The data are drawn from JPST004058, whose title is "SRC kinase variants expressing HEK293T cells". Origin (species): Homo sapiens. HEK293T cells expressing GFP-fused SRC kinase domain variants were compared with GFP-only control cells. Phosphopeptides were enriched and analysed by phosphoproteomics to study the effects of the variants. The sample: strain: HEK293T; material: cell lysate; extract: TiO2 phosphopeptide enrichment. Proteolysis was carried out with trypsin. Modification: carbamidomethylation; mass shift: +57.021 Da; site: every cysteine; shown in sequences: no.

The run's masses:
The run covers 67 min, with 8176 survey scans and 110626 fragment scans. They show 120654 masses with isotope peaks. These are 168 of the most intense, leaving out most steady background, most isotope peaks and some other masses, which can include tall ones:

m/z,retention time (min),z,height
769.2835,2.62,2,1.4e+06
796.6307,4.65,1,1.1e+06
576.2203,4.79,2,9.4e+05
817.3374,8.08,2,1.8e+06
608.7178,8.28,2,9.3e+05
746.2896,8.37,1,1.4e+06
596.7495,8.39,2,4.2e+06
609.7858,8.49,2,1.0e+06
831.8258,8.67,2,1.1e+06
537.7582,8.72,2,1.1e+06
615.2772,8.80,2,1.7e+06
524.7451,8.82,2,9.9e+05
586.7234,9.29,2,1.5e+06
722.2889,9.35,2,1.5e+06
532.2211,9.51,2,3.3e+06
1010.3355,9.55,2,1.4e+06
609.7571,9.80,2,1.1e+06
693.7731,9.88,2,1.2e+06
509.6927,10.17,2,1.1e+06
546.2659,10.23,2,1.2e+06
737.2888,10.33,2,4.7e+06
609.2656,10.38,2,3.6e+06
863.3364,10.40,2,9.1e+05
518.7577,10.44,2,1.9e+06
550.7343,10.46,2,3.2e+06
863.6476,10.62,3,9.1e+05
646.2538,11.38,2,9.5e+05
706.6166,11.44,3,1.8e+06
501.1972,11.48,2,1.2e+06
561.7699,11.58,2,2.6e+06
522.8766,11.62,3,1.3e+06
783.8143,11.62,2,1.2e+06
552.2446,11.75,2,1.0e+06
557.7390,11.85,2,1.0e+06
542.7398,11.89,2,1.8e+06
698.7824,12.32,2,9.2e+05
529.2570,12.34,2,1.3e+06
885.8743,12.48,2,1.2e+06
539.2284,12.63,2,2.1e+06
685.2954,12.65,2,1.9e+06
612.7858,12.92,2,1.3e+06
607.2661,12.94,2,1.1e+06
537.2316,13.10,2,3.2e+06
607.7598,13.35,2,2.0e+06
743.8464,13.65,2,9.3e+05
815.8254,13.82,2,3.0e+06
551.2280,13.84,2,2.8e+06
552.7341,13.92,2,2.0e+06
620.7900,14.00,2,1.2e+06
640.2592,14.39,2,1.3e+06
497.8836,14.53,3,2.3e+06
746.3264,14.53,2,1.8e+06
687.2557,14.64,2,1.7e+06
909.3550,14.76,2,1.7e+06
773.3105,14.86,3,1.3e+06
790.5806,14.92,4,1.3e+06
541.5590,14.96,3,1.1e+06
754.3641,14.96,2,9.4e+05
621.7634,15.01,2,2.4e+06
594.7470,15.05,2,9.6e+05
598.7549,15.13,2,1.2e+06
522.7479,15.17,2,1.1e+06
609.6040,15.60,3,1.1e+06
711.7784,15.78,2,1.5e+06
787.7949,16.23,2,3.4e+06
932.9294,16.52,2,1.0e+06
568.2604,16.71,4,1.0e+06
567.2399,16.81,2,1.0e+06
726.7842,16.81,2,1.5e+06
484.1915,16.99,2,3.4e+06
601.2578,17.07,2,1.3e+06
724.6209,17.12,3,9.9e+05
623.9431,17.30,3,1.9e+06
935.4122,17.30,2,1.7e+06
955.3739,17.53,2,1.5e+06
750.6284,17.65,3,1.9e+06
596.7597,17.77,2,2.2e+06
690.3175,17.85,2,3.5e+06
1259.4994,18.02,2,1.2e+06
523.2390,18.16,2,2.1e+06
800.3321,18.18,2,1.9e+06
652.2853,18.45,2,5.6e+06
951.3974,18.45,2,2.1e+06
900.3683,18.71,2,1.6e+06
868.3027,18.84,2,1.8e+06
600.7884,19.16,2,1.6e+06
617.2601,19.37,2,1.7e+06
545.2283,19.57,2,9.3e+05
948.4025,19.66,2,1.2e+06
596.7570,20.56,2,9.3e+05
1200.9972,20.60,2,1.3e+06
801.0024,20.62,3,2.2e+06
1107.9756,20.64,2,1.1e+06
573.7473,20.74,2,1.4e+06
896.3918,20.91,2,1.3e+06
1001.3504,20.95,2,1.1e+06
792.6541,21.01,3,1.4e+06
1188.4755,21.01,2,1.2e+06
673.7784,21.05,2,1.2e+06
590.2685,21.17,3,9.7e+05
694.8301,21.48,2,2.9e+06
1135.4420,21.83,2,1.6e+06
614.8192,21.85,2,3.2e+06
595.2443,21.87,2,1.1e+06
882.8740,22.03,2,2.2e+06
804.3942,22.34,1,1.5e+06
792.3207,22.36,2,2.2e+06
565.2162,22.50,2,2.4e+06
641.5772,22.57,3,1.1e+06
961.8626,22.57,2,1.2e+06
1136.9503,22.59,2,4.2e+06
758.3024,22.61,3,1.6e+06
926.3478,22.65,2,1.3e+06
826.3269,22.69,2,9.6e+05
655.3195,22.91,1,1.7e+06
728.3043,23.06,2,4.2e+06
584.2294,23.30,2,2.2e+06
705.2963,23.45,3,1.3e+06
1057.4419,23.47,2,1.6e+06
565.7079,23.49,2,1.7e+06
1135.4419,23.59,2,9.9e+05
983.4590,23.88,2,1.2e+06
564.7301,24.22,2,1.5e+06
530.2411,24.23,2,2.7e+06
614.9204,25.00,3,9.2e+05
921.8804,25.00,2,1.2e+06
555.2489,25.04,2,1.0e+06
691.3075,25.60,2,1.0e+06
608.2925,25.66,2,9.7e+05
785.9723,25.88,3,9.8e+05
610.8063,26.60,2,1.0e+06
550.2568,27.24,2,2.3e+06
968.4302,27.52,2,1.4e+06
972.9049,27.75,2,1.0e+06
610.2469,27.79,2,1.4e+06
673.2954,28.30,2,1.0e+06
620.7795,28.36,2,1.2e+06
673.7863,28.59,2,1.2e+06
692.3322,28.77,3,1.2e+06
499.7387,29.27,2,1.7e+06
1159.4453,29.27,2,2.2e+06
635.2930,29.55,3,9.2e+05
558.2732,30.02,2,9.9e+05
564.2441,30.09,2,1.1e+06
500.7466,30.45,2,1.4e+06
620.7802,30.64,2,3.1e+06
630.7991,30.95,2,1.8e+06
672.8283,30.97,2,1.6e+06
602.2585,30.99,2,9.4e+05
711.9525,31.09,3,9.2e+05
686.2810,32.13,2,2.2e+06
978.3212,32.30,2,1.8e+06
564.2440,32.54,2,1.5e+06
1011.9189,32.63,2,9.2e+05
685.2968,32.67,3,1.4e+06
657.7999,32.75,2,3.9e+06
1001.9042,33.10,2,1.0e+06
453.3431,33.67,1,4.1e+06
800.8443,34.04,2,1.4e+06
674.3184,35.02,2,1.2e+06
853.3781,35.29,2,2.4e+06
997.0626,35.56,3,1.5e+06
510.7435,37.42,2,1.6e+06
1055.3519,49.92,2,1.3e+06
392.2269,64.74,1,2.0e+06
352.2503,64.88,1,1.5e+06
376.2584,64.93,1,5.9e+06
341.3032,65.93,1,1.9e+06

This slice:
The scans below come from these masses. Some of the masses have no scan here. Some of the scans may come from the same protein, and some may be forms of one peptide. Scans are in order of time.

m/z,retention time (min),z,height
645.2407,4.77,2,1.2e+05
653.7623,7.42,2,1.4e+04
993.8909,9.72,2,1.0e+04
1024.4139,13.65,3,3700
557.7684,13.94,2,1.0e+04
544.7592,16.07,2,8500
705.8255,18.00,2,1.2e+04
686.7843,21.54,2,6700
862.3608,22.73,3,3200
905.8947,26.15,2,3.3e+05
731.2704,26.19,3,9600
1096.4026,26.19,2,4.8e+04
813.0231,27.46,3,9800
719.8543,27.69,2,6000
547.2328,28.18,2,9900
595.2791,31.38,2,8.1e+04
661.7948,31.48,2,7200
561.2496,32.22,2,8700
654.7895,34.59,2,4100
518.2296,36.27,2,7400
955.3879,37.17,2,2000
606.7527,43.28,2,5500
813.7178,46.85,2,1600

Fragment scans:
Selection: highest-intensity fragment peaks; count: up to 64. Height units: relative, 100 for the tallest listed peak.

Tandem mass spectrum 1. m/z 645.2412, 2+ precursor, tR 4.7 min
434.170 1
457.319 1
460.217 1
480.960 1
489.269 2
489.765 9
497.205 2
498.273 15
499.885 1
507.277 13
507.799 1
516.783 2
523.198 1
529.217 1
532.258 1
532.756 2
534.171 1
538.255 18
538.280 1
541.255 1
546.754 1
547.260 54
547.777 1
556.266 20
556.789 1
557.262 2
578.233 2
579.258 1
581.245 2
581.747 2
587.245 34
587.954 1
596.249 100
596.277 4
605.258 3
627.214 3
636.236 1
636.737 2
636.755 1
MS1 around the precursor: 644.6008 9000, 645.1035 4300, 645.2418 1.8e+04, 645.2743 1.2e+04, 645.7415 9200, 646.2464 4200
Best candidate: no confident match

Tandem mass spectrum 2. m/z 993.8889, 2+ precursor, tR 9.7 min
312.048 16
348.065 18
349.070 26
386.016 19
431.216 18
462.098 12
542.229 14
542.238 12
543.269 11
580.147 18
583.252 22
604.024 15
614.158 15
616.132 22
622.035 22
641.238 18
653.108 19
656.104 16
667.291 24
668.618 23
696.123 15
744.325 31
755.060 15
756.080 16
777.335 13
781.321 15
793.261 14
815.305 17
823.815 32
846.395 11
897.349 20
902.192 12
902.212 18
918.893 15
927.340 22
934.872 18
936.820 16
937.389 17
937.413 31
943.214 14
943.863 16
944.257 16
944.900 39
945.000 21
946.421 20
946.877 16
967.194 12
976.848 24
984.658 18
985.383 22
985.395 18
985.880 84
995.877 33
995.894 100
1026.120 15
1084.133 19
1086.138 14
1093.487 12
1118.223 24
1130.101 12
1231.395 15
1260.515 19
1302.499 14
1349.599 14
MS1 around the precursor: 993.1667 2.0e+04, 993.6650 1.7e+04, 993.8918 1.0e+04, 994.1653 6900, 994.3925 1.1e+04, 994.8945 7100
Best candidate: NNQGQQQNMESSGS[Phospho]QGGR - about even, 55% or another sequence or form - about even, 45%
Ions assigned:
p-98^2 944.900
p-17^2 985.383
y6 641.238
y8 815.305
b7-17 781.321
b5 542.229
y6-98 543.269

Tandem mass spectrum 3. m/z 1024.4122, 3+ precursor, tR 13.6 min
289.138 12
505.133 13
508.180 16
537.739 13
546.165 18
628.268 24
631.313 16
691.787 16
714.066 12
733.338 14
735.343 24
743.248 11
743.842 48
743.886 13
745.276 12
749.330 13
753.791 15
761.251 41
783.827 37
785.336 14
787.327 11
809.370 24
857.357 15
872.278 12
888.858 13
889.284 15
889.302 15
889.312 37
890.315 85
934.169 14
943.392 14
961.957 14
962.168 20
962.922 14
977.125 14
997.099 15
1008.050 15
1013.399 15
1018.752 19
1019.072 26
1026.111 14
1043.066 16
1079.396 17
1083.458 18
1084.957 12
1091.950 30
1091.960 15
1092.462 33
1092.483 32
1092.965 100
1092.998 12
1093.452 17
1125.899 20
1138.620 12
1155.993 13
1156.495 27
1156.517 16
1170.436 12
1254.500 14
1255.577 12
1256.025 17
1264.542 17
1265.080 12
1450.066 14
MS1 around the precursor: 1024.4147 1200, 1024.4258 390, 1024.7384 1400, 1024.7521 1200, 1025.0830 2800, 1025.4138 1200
Best candidate: QSSY[Phospho]SQQPYNNQGQQQNM[Oxidation]ESSGSQGGR - about even, 60% or another sequence or form - about even, 40%
Ions assigned:
b6 761.251
y15^2 783.827
b7 889.312
y20^2 iso1 1092.462
y21^2 iso1 1156.495
y8 735.343
p-17^3 1018.752
b4 546.165
y20-17^2 1083.458
y20^2 1091.960
y21^2 1155.993
b7-17 872.278
b6-18 743.248

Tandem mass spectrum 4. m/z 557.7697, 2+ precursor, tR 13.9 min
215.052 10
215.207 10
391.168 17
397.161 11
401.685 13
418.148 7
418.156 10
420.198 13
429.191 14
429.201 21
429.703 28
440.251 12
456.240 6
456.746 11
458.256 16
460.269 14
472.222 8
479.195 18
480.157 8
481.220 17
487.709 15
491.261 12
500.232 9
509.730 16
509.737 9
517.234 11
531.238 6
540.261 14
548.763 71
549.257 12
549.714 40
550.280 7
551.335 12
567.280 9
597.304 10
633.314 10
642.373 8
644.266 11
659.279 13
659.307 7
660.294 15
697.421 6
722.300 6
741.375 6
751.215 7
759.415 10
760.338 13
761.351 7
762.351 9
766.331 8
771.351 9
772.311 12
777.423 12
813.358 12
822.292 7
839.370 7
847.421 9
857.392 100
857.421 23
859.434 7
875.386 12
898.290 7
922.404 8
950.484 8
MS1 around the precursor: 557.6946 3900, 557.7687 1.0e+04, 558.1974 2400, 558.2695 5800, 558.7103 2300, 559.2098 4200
Best candidate: EKPTQIY[Phospho]R - almost certain, 99%
Ions assigned:
y6 857.392
p-18^2 548.763
y6^2 429.201
y6-18^2 420.198
y5 760.338
y4 659.279
p-17^2 549.257
internal-PTQI 440.251
b5-17 567.280
b7-18 922.404
y6-18 839.370
y2 418.148
b4 456.240
y3 531.238

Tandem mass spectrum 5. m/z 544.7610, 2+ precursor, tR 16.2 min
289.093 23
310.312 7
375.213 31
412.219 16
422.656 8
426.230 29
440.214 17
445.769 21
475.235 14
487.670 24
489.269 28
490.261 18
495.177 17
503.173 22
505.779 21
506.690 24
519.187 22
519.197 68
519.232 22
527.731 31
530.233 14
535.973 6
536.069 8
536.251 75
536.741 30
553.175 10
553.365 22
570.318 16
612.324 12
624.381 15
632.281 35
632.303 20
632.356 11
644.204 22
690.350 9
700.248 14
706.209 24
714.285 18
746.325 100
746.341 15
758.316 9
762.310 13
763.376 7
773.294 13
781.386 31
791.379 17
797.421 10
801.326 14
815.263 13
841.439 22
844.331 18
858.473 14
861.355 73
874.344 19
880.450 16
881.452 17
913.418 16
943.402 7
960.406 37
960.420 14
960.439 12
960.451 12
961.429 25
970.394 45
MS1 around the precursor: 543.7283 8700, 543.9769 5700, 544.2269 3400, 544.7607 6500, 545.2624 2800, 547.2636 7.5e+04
Best candidate: KVDNLTY[Phospho]R - almost certain, 99%
Ions assigned:
y5 746.325
p-17^2 536.251
y6 861.355
y3 519.197
y4 632.281
y6-17 844.331
b4-17 440.214
y7 960.420
y7-17 943.402

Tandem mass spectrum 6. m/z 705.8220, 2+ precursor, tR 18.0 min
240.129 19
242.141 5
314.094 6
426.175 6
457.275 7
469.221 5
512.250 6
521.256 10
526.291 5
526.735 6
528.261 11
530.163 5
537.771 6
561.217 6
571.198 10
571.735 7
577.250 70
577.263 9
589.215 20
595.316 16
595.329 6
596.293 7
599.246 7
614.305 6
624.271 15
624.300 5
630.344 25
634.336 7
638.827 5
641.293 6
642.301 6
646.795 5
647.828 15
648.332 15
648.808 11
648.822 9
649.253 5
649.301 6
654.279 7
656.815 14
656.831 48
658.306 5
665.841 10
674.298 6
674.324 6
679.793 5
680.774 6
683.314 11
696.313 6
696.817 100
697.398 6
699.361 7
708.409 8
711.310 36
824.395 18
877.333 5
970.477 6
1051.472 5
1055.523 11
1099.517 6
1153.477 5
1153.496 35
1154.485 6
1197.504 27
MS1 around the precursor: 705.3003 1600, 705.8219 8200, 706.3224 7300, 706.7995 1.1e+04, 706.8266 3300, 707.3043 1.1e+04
Best candidate: EKPCVS[Phospho]PTVGEK - highly likely, 90%
Ions assigned:
p-18^2 696.817
y10^2 577.250
p-98^2 656.831
y10 1153.496
y6 630.344
y10-98 1055.523
y10-98^2 528.261
b6-98 683.314
y7-98 699.361
b5-18 596.293
b5 614.305
y11^2 641.293

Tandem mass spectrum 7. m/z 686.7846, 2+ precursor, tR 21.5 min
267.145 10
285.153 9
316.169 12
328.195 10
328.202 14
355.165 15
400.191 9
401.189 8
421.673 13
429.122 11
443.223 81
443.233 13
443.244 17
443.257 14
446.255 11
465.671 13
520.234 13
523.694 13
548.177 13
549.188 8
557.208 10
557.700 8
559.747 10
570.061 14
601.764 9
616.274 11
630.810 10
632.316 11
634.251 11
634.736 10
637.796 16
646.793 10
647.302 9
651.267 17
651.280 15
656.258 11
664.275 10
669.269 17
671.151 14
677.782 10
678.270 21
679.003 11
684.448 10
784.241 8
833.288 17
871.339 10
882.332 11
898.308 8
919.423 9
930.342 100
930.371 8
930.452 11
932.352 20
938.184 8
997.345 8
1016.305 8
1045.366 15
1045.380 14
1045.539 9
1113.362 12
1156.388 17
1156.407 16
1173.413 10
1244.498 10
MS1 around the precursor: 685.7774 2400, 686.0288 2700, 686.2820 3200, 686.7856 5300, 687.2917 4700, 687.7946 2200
Best candidate: AKQDPSY[Phospho]Y[Phospho]LK - almost certain, 99%
Ions assigned:
y6 930.342
b4 443.223
p-17^2 678.270
y5 833.288
y9^2 651.267
p-98^2 637.796
y8-17 1156.407
y7 1045.366
internal-PSY[Phospho]Y[Phospho] 671.151
b8-18^2 548.177
y6^2 465.671
b8 1113.362
y8 1173.413
p-18^2 677.782
b3 328.195

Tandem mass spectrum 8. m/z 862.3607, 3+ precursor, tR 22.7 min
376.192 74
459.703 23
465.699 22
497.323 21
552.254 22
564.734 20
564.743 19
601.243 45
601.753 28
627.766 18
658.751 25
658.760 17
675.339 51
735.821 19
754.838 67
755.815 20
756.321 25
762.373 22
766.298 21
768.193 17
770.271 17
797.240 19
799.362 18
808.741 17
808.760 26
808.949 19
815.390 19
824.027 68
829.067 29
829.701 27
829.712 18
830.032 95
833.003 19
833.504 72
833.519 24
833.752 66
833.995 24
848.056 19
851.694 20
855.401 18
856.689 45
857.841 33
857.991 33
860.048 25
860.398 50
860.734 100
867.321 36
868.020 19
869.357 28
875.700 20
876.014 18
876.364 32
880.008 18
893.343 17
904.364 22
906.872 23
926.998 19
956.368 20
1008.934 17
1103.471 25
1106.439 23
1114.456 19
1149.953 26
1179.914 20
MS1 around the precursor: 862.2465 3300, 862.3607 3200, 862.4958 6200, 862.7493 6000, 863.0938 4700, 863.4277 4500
Best candidate: HALQNSDCTELDSGS[Phospho]QSGELSNR - less likely, 35% or HALQNS[Phospho]DCTELDSGSQSGELSNR - less likely, 30% or HALQNSDCTELDS[Phospho]GSQSGELSNR - less likely, 20% or another sequence or form - less likely, 15%
Ions assigned, assuming the first:
y3 376.192
y6 675.339
y11^2 601.243
p-98^3 829.701
b14-18^2 iso1 756.321
b17-98^2 906.872
y11-98^2 552.254
y7 762.373
b14-18^2 755.815
y10 1114.456
y12^2 658.760

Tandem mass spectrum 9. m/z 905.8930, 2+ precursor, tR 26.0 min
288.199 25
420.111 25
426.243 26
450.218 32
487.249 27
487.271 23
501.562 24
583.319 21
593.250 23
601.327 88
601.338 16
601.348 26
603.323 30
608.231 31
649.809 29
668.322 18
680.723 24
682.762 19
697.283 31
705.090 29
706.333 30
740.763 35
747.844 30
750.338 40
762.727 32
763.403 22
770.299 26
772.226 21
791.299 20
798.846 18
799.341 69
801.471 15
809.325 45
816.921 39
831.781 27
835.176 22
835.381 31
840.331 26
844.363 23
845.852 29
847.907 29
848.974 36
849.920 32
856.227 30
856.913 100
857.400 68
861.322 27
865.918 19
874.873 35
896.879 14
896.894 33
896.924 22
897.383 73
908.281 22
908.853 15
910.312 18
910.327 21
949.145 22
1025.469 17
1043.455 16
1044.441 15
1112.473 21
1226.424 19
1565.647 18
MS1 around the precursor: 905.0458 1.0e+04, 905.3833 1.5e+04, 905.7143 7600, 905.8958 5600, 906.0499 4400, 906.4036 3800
Best candidate: VDNLTY[Phospho]RTS[Phospho]PDTLR - more likely than not, 80% or VDNLT[Phospho]YRTS[Phospho]PDTLR - less likely, 5% or another sequence or form - less likely, 15%
Ions assigned, assuming the first:
p-98^2 856.913
y5 601.327
p-17^2 897.383
p-18^2 896.894
y4-17 487.249
y2 288.199
y5-18 583.319
b9-98 1112.473
y12^2 798.846
y8 1025.469
b8 1043.455

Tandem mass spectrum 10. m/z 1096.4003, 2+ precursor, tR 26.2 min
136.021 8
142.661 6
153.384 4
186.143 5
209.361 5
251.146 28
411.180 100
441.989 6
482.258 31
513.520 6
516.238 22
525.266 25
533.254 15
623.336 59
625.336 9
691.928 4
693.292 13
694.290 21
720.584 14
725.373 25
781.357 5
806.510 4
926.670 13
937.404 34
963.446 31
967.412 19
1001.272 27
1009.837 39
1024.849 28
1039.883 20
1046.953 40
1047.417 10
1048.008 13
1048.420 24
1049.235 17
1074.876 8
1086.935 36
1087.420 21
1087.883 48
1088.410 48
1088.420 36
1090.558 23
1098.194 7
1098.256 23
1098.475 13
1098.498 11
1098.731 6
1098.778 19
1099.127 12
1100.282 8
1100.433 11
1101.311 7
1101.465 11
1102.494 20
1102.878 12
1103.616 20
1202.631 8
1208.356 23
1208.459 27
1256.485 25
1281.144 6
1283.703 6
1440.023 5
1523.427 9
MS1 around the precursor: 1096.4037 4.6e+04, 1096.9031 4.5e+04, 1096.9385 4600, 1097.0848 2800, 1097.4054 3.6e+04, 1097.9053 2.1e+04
Best candidate: LHCIVTY[Phospho]CEY[Phospho]CQEEK - highly likely, 95%
Ions assigned:
b3 411.180
b5 623.336
p-17^2 1087.883
b2 251.146
b9 1256.485
y8-17 1208.356
y4-17 516.238
b7 967.412
y4 533.254
y5 693.292
p-98^2 1047.417

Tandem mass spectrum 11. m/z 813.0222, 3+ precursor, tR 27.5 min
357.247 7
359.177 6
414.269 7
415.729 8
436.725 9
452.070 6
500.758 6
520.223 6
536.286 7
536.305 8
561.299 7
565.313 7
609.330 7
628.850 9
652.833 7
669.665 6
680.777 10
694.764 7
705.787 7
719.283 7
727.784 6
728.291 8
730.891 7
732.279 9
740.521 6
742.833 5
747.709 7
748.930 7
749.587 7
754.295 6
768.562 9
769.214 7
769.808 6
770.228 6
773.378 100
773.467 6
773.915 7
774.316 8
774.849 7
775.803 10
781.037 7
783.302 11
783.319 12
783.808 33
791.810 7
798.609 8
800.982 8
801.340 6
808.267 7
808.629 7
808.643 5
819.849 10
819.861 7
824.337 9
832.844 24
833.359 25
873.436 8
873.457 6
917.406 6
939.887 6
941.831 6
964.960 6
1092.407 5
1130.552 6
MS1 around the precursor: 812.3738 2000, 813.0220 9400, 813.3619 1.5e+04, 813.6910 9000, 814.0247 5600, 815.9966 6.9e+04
Best candidate: S[Phospho]GERPVTAGEEDEQVPDSIDAR - about even, 45% or SGERPVT[Phospho]AGEEDEQVPDSIDAR - less likely, 10% or another sequence or form - about even, 45%
Ions assigned, assuming the first:
y7 773.378
b15^2 832.844
b14^2 783.302
y8^2 436.725
b15-17^2 824.337
b14-18^2 774.316
y5 561.299
b13^2 719.283
y9^2 500.758
y13-18^2 742.833

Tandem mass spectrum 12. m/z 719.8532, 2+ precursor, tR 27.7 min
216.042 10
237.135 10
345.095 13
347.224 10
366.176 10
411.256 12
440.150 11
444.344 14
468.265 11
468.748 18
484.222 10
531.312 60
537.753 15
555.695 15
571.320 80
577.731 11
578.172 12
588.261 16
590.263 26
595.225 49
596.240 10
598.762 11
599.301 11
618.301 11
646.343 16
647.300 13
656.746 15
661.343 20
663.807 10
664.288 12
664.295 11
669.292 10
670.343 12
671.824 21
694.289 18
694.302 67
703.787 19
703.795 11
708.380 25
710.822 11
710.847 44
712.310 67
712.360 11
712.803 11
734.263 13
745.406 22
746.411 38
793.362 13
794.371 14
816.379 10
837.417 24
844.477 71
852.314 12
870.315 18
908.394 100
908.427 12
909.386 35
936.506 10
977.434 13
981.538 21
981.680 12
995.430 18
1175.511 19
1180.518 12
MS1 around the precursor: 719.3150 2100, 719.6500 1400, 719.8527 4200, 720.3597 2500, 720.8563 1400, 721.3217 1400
Best candidate: Y[Phospho]TLHVVDSPTVK - almost certain, 99%
Ions assigned:
b7 908.394
y8 844.477
b5 694.302
y5 531.312
b4 595.225
p-18^2 710.847
y7 745.406
y9 981.538
b10-18 1175.511
b8 995.430
b10-18^2 588.261
y6 646.343
b6 793.362
b3-18 440.150
a1 216.042
y3 347.224

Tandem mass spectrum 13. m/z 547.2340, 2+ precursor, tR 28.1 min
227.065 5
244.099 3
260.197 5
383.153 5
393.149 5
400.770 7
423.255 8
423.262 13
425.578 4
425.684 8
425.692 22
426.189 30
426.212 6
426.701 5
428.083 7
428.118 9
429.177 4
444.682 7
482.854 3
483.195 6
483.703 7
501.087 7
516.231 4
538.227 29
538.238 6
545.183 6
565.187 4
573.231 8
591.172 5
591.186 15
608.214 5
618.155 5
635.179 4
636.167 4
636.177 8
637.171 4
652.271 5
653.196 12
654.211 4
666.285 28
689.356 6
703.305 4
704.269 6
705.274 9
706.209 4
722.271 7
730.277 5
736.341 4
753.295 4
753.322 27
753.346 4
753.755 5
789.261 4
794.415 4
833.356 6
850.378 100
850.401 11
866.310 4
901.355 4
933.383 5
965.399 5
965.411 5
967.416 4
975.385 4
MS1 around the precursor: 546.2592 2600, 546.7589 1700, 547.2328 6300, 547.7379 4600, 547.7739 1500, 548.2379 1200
Best candidate: QDPSY[Phospho]YLK - highly likely, 95% or QDPSYY[Phospho]LK - less likely, 5%
Ions assigned, assuming the first:
y6 850.378
p-18^2 538.227
y4 666.285
y5 753.322
y6^2 425.692
internal-PSY[Phospho]Y 591.186
y3 423.262
b5-18 653.196
internal-PSY[Phospho] 428.118
internal-PSY[Phospho]YL 704.269
y7^2 483.195
y6-17 833.356
y2 260.197
y7 965.399
b2-17 227.065

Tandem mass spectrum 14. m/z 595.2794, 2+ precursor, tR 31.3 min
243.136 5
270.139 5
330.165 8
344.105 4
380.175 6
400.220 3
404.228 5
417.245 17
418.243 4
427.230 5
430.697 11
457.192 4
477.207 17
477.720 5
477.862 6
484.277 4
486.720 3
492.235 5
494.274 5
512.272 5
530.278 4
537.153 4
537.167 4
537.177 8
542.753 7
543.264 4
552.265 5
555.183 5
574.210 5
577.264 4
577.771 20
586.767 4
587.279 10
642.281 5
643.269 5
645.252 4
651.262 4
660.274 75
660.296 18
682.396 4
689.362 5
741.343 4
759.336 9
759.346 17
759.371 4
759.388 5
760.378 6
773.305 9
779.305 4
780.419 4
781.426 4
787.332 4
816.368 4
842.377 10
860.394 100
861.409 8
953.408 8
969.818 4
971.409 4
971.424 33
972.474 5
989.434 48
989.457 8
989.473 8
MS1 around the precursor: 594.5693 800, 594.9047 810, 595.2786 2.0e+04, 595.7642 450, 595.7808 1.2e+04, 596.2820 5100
Best candidate: SLETVY[Phospho]LER - almost certain, 99%
Ions assigned:
y6 860.394
y4 660.274
y7 989.434
y7-18 971.424
y5 759.346
y3 417.245
y6^2 430.697
y6-18 842.377
b6 773.305
b3 330.165
y8-18^2 542.753
y5^2 380.175
b5-18 512.272
internal-LE 243.136
p-17^2 586.767
b5 530.278
y5-18 741.343
y3-17 400.220

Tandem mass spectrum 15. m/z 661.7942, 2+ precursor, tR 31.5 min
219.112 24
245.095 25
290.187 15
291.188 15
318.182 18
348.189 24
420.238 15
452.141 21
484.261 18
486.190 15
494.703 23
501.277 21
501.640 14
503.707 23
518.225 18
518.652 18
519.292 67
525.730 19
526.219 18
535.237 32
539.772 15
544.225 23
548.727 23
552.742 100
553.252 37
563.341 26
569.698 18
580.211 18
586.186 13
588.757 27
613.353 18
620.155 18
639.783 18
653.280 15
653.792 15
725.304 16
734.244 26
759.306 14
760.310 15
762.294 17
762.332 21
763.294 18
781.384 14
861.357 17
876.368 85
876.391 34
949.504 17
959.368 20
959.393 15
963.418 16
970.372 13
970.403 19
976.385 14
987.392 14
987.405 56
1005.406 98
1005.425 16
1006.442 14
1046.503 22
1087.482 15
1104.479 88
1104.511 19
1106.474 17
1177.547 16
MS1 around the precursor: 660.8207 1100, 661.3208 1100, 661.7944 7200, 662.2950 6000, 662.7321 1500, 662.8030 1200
Best candidate: AFVENY[Phospho]PQFK - almost certain, 99%
Ions assigned:
y8^2 552.742
y7 1005.406
y8 1104.479
y6 876.368
y4 519.292
b2 219.112
y7-17^2 494.703
y8-17^2 544.225
y5 762.332
b3 318.182
p-17^2 653.280
a3 290.187
y7-18 987.392

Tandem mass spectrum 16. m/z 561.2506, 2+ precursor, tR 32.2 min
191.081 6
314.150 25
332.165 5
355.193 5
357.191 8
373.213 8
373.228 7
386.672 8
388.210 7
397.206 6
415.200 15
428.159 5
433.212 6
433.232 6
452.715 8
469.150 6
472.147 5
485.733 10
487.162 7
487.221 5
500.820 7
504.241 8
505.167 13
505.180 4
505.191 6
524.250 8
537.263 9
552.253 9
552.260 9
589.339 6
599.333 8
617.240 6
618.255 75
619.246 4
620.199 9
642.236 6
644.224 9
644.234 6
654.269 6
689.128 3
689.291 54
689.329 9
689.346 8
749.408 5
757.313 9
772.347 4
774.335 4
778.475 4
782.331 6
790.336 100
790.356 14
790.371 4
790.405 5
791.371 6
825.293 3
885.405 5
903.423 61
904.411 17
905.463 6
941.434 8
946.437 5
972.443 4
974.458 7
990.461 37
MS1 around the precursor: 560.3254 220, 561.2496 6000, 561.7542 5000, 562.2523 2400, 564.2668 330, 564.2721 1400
Best candidate: MSLTAIY[Phospho]DK - almost certain, 99%
Ions assigned:
y6 790.336
y4 618.255
y7 903.423
y5 689.291
y8 990.461
b3-18 314.150
b4-18 415.200
y3 505.167
p-18^2 552.253
b6-18 599.333
y6-18^2 386.672
b5 504.241
y3-18 487.162
b4 433.212
internal-AIY[Phospho] 428.159
y8-17^2 487.221
b3 332.165
internal-IY[Phospho]D 472.147
y7-18 885.405
y8-18 972.443

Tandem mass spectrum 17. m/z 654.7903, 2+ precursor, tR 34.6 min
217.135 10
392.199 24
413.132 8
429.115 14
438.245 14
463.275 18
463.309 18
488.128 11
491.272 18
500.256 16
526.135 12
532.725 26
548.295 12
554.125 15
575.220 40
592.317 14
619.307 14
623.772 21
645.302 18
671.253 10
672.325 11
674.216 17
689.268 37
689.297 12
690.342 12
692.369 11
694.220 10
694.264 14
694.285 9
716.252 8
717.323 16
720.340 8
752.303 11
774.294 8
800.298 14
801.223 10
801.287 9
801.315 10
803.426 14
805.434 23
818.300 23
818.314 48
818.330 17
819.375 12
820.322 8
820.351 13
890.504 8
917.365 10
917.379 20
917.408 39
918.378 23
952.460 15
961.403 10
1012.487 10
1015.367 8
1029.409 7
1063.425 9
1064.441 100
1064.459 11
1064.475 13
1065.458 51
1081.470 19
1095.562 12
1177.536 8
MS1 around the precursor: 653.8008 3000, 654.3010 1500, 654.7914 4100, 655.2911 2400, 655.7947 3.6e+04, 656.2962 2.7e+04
Best candidate: MLFVENY[Phospho]GQK - almost certain, 99%
Ions assigned:
y8 1064.441
y6 818.314
y4 575.220
y5 689.268
y8^2 532.725
b3 392.199
y7 iso1 918.378
y7 917.379
b4 491.272
a4 463.275
b6-17 717.323
internal-Y[Phospho]GQ 429.115
y6-18 800.298
a2 217.135
y6-17 801.287
y9 1177.536

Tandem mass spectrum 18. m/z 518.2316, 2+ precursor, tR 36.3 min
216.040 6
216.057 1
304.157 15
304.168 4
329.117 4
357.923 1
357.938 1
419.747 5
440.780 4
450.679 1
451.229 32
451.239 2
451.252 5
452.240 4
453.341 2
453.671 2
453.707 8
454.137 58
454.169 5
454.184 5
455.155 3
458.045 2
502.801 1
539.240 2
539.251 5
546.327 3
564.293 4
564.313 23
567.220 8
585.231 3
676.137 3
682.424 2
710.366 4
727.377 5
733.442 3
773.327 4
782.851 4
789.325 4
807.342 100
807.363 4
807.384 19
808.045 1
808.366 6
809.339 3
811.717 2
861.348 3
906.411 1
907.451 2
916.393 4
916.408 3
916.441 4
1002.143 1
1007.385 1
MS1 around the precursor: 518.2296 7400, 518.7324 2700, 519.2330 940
Best candidate: EVY[Phospho]LFER - almost certain, 99%
Ions assigned:
y5 807.342
b3-18 454.137
y3 451.229
y4 564.313
y6^2 453.707
b4-18 567.220
Imm-Y(ph) 216.040
y5-18 789.325
b6 861.348
b4 585.231
y6 906.411

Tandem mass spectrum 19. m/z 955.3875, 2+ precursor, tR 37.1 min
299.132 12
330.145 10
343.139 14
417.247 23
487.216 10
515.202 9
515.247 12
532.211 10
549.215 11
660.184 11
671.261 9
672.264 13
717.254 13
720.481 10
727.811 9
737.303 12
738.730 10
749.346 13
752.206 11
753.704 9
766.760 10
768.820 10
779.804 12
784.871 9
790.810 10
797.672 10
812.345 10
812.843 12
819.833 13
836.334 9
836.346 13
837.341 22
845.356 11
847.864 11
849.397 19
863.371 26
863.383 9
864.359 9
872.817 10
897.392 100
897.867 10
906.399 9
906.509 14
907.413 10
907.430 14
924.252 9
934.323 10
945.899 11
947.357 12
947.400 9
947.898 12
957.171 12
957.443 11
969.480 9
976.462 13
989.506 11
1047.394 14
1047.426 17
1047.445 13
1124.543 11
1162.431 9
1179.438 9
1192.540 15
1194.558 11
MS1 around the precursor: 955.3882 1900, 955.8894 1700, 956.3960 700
Best candidate: TDASSASS[Phospho]FLDSDELER - about even, 60% or TDASSAS[Phospho]SFLDSDELER - less likely, 10% or TDASS[Phospho]ASSFLDSDELER - less likely, 5% or another sequence or form - less likely, 25%
Ions assigned, assuming the first:
y7 863.371
y3 417.247
y10-98 1192.540
b10 1047.394
y8 976.462
b9-98 836.346
y7-18 845.356
b9 934.323
b11 1162.431
b6-18 515.202
p-98^2 906.399

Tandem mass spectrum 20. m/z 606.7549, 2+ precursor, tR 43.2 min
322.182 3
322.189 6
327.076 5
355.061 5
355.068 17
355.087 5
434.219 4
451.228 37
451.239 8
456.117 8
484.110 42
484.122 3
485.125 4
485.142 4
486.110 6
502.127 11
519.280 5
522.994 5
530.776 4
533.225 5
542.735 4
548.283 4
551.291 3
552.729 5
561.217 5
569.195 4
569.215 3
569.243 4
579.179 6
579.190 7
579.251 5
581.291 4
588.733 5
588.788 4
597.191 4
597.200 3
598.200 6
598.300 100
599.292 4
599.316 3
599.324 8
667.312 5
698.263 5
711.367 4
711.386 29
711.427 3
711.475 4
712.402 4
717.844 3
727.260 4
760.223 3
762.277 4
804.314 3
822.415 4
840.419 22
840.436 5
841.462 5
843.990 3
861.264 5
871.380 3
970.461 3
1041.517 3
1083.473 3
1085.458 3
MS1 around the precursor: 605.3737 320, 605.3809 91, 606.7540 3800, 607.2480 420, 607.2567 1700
Best candidate: EY[Phospho]ELFEFR - almost certain, 99%
Ions assigned:
y4 598.300
b3-18 484.110
y3 451.228
y5 711.386
y6 840.419
b2-18 355.068
b3 502.127
y2 322.189
y7-18^2 533.225
y6-18 822.415
b5 762.277
b4-18 597.200
y7 1083.473

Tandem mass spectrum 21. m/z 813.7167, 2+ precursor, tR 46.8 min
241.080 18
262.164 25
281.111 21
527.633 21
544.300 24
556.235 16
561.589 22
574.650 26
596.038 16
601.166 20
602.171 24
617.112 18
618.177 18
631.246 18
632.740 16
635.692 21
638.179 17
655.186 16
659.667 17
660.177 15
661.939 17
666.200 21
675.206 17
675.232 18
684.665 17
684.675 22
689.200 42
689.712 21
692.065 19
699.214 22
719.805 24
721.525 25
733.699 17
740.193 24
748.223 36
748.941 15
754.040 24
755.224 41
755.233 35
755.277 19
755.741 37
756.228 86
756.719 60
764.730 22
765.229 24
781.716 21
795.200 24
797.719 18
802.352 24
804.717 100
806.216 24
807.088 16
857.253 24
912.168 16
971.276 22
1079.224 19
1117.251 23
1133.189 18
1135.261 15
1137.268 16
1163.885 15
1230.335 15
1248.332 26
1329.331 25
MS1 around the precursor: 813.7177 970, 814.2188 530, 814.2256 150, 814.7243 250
Best candidate: not identified

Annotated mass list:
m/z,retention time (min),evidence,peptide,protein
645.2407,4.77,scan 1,not assigned,-
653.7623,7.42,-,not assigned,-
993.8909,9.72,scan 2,NNQGQQQNMESSGS[Phospho]QGGR (uncertain),"TAF15, if the peptide is right"
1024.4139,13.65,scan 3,QSSY[Phospho]SQQPYNNQGQQQNM[Oxidation]ESSGSQGGR (uncertain),"TAF15, if the peptide is right"
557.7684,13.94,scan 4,EKPTQIY[Phospho]R,SUZ12
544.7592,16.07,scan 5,KVDNLTY[Phospho]R,SRSF2 (or a close relative)
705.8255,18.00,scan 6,EKPCVS[Phospho]PTVGEK,CRYBG3
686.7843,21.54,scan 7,AKQDPSY[Phospho]Y[Phospho]LK,PPIL2
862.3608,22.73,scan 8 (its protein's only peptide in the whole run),HALQNSDCTELDSGS[Phospho]QSGELSNR (only a guess),"CARD19, if the peptide is right (rests on one peptide)"
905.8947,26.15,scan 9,VDNLTY[Phospho]RTS[Phospho]PDTLR (site uncertain),SRSF2
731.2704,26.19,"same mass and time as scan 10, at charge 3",LHCIVTY[Phospho]CEY[Phospho]CQEEK,ZMYM2
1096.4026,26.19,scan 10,LHCIVTY[Phospho]CEY[Phospho]CQEEK,ZMYM2
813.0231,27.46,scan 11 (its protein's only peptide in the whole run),S[Phospho]GERPVTAGEEDEQVPDSIDAR (only a guess),"CIAO2B, if the peptide is right (rests on one peptide)"
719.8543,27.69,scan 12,Y[Phospho]TLHVVDSPTVK,METTL13
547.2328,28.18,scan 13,QDPSY[Phospho]YLK (site uncertain),PPIL2
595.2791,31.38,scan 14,SLETVY[Phospho]LER,PPP1R7
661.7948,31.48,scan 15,AFVENY[Phospho]PQFK,VPS45
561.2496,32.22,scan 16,MSLTAIY[Phospho]DK,CRYBG3
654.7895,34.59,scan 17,MLFVENY[Phospho]GQK,SUZ12
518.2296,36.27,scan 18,EVY[Phospho]LFER,VPS45
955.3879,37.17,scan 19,TDASSASS[Phospho]FLDSDELER (uncertain),"RBM39, if the peptide is right"
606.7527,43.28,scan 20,EY[Phospho]ELFEFR,VPS45
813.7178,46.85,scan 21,not assigned,-

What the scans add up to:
- Scans 4 and 17: 2 peptides of Polycomb protein SUZ12 (SUZ12, Q15022). These scans cover residues 91-98 and 637-646 of its 739 residues.
- Scans 5 and 9: 2 peptides of Serine/arginine-rich splicing factor 2 (SRSF2, Q01130). These scans cover residues 17-31 of its 221 residues. 1 of the peptides could also come from a close relative.
- Scans 6 and 16: 2 peptides of Very large A-kinase anchor protein (CRYBG3, Q68DQ2). These scans cover residues 1275-1286 and 1965-1973 of its 2970 residues.
- Scans 7 and 13: 2 peptides of RING-type E3 ubiquitin-protein ligase PPIL2 (PPIL2, Q13356). These scans cover residues 189-198 of its 520 residues.
- Scans 15, 18 and 20: 3 peptides of Vacuolar protein sorting-associated protein 45 (VPS45, Q9NRW7). These scans cover residues 48-54, 198-205 and 313-322 of its 570 residues.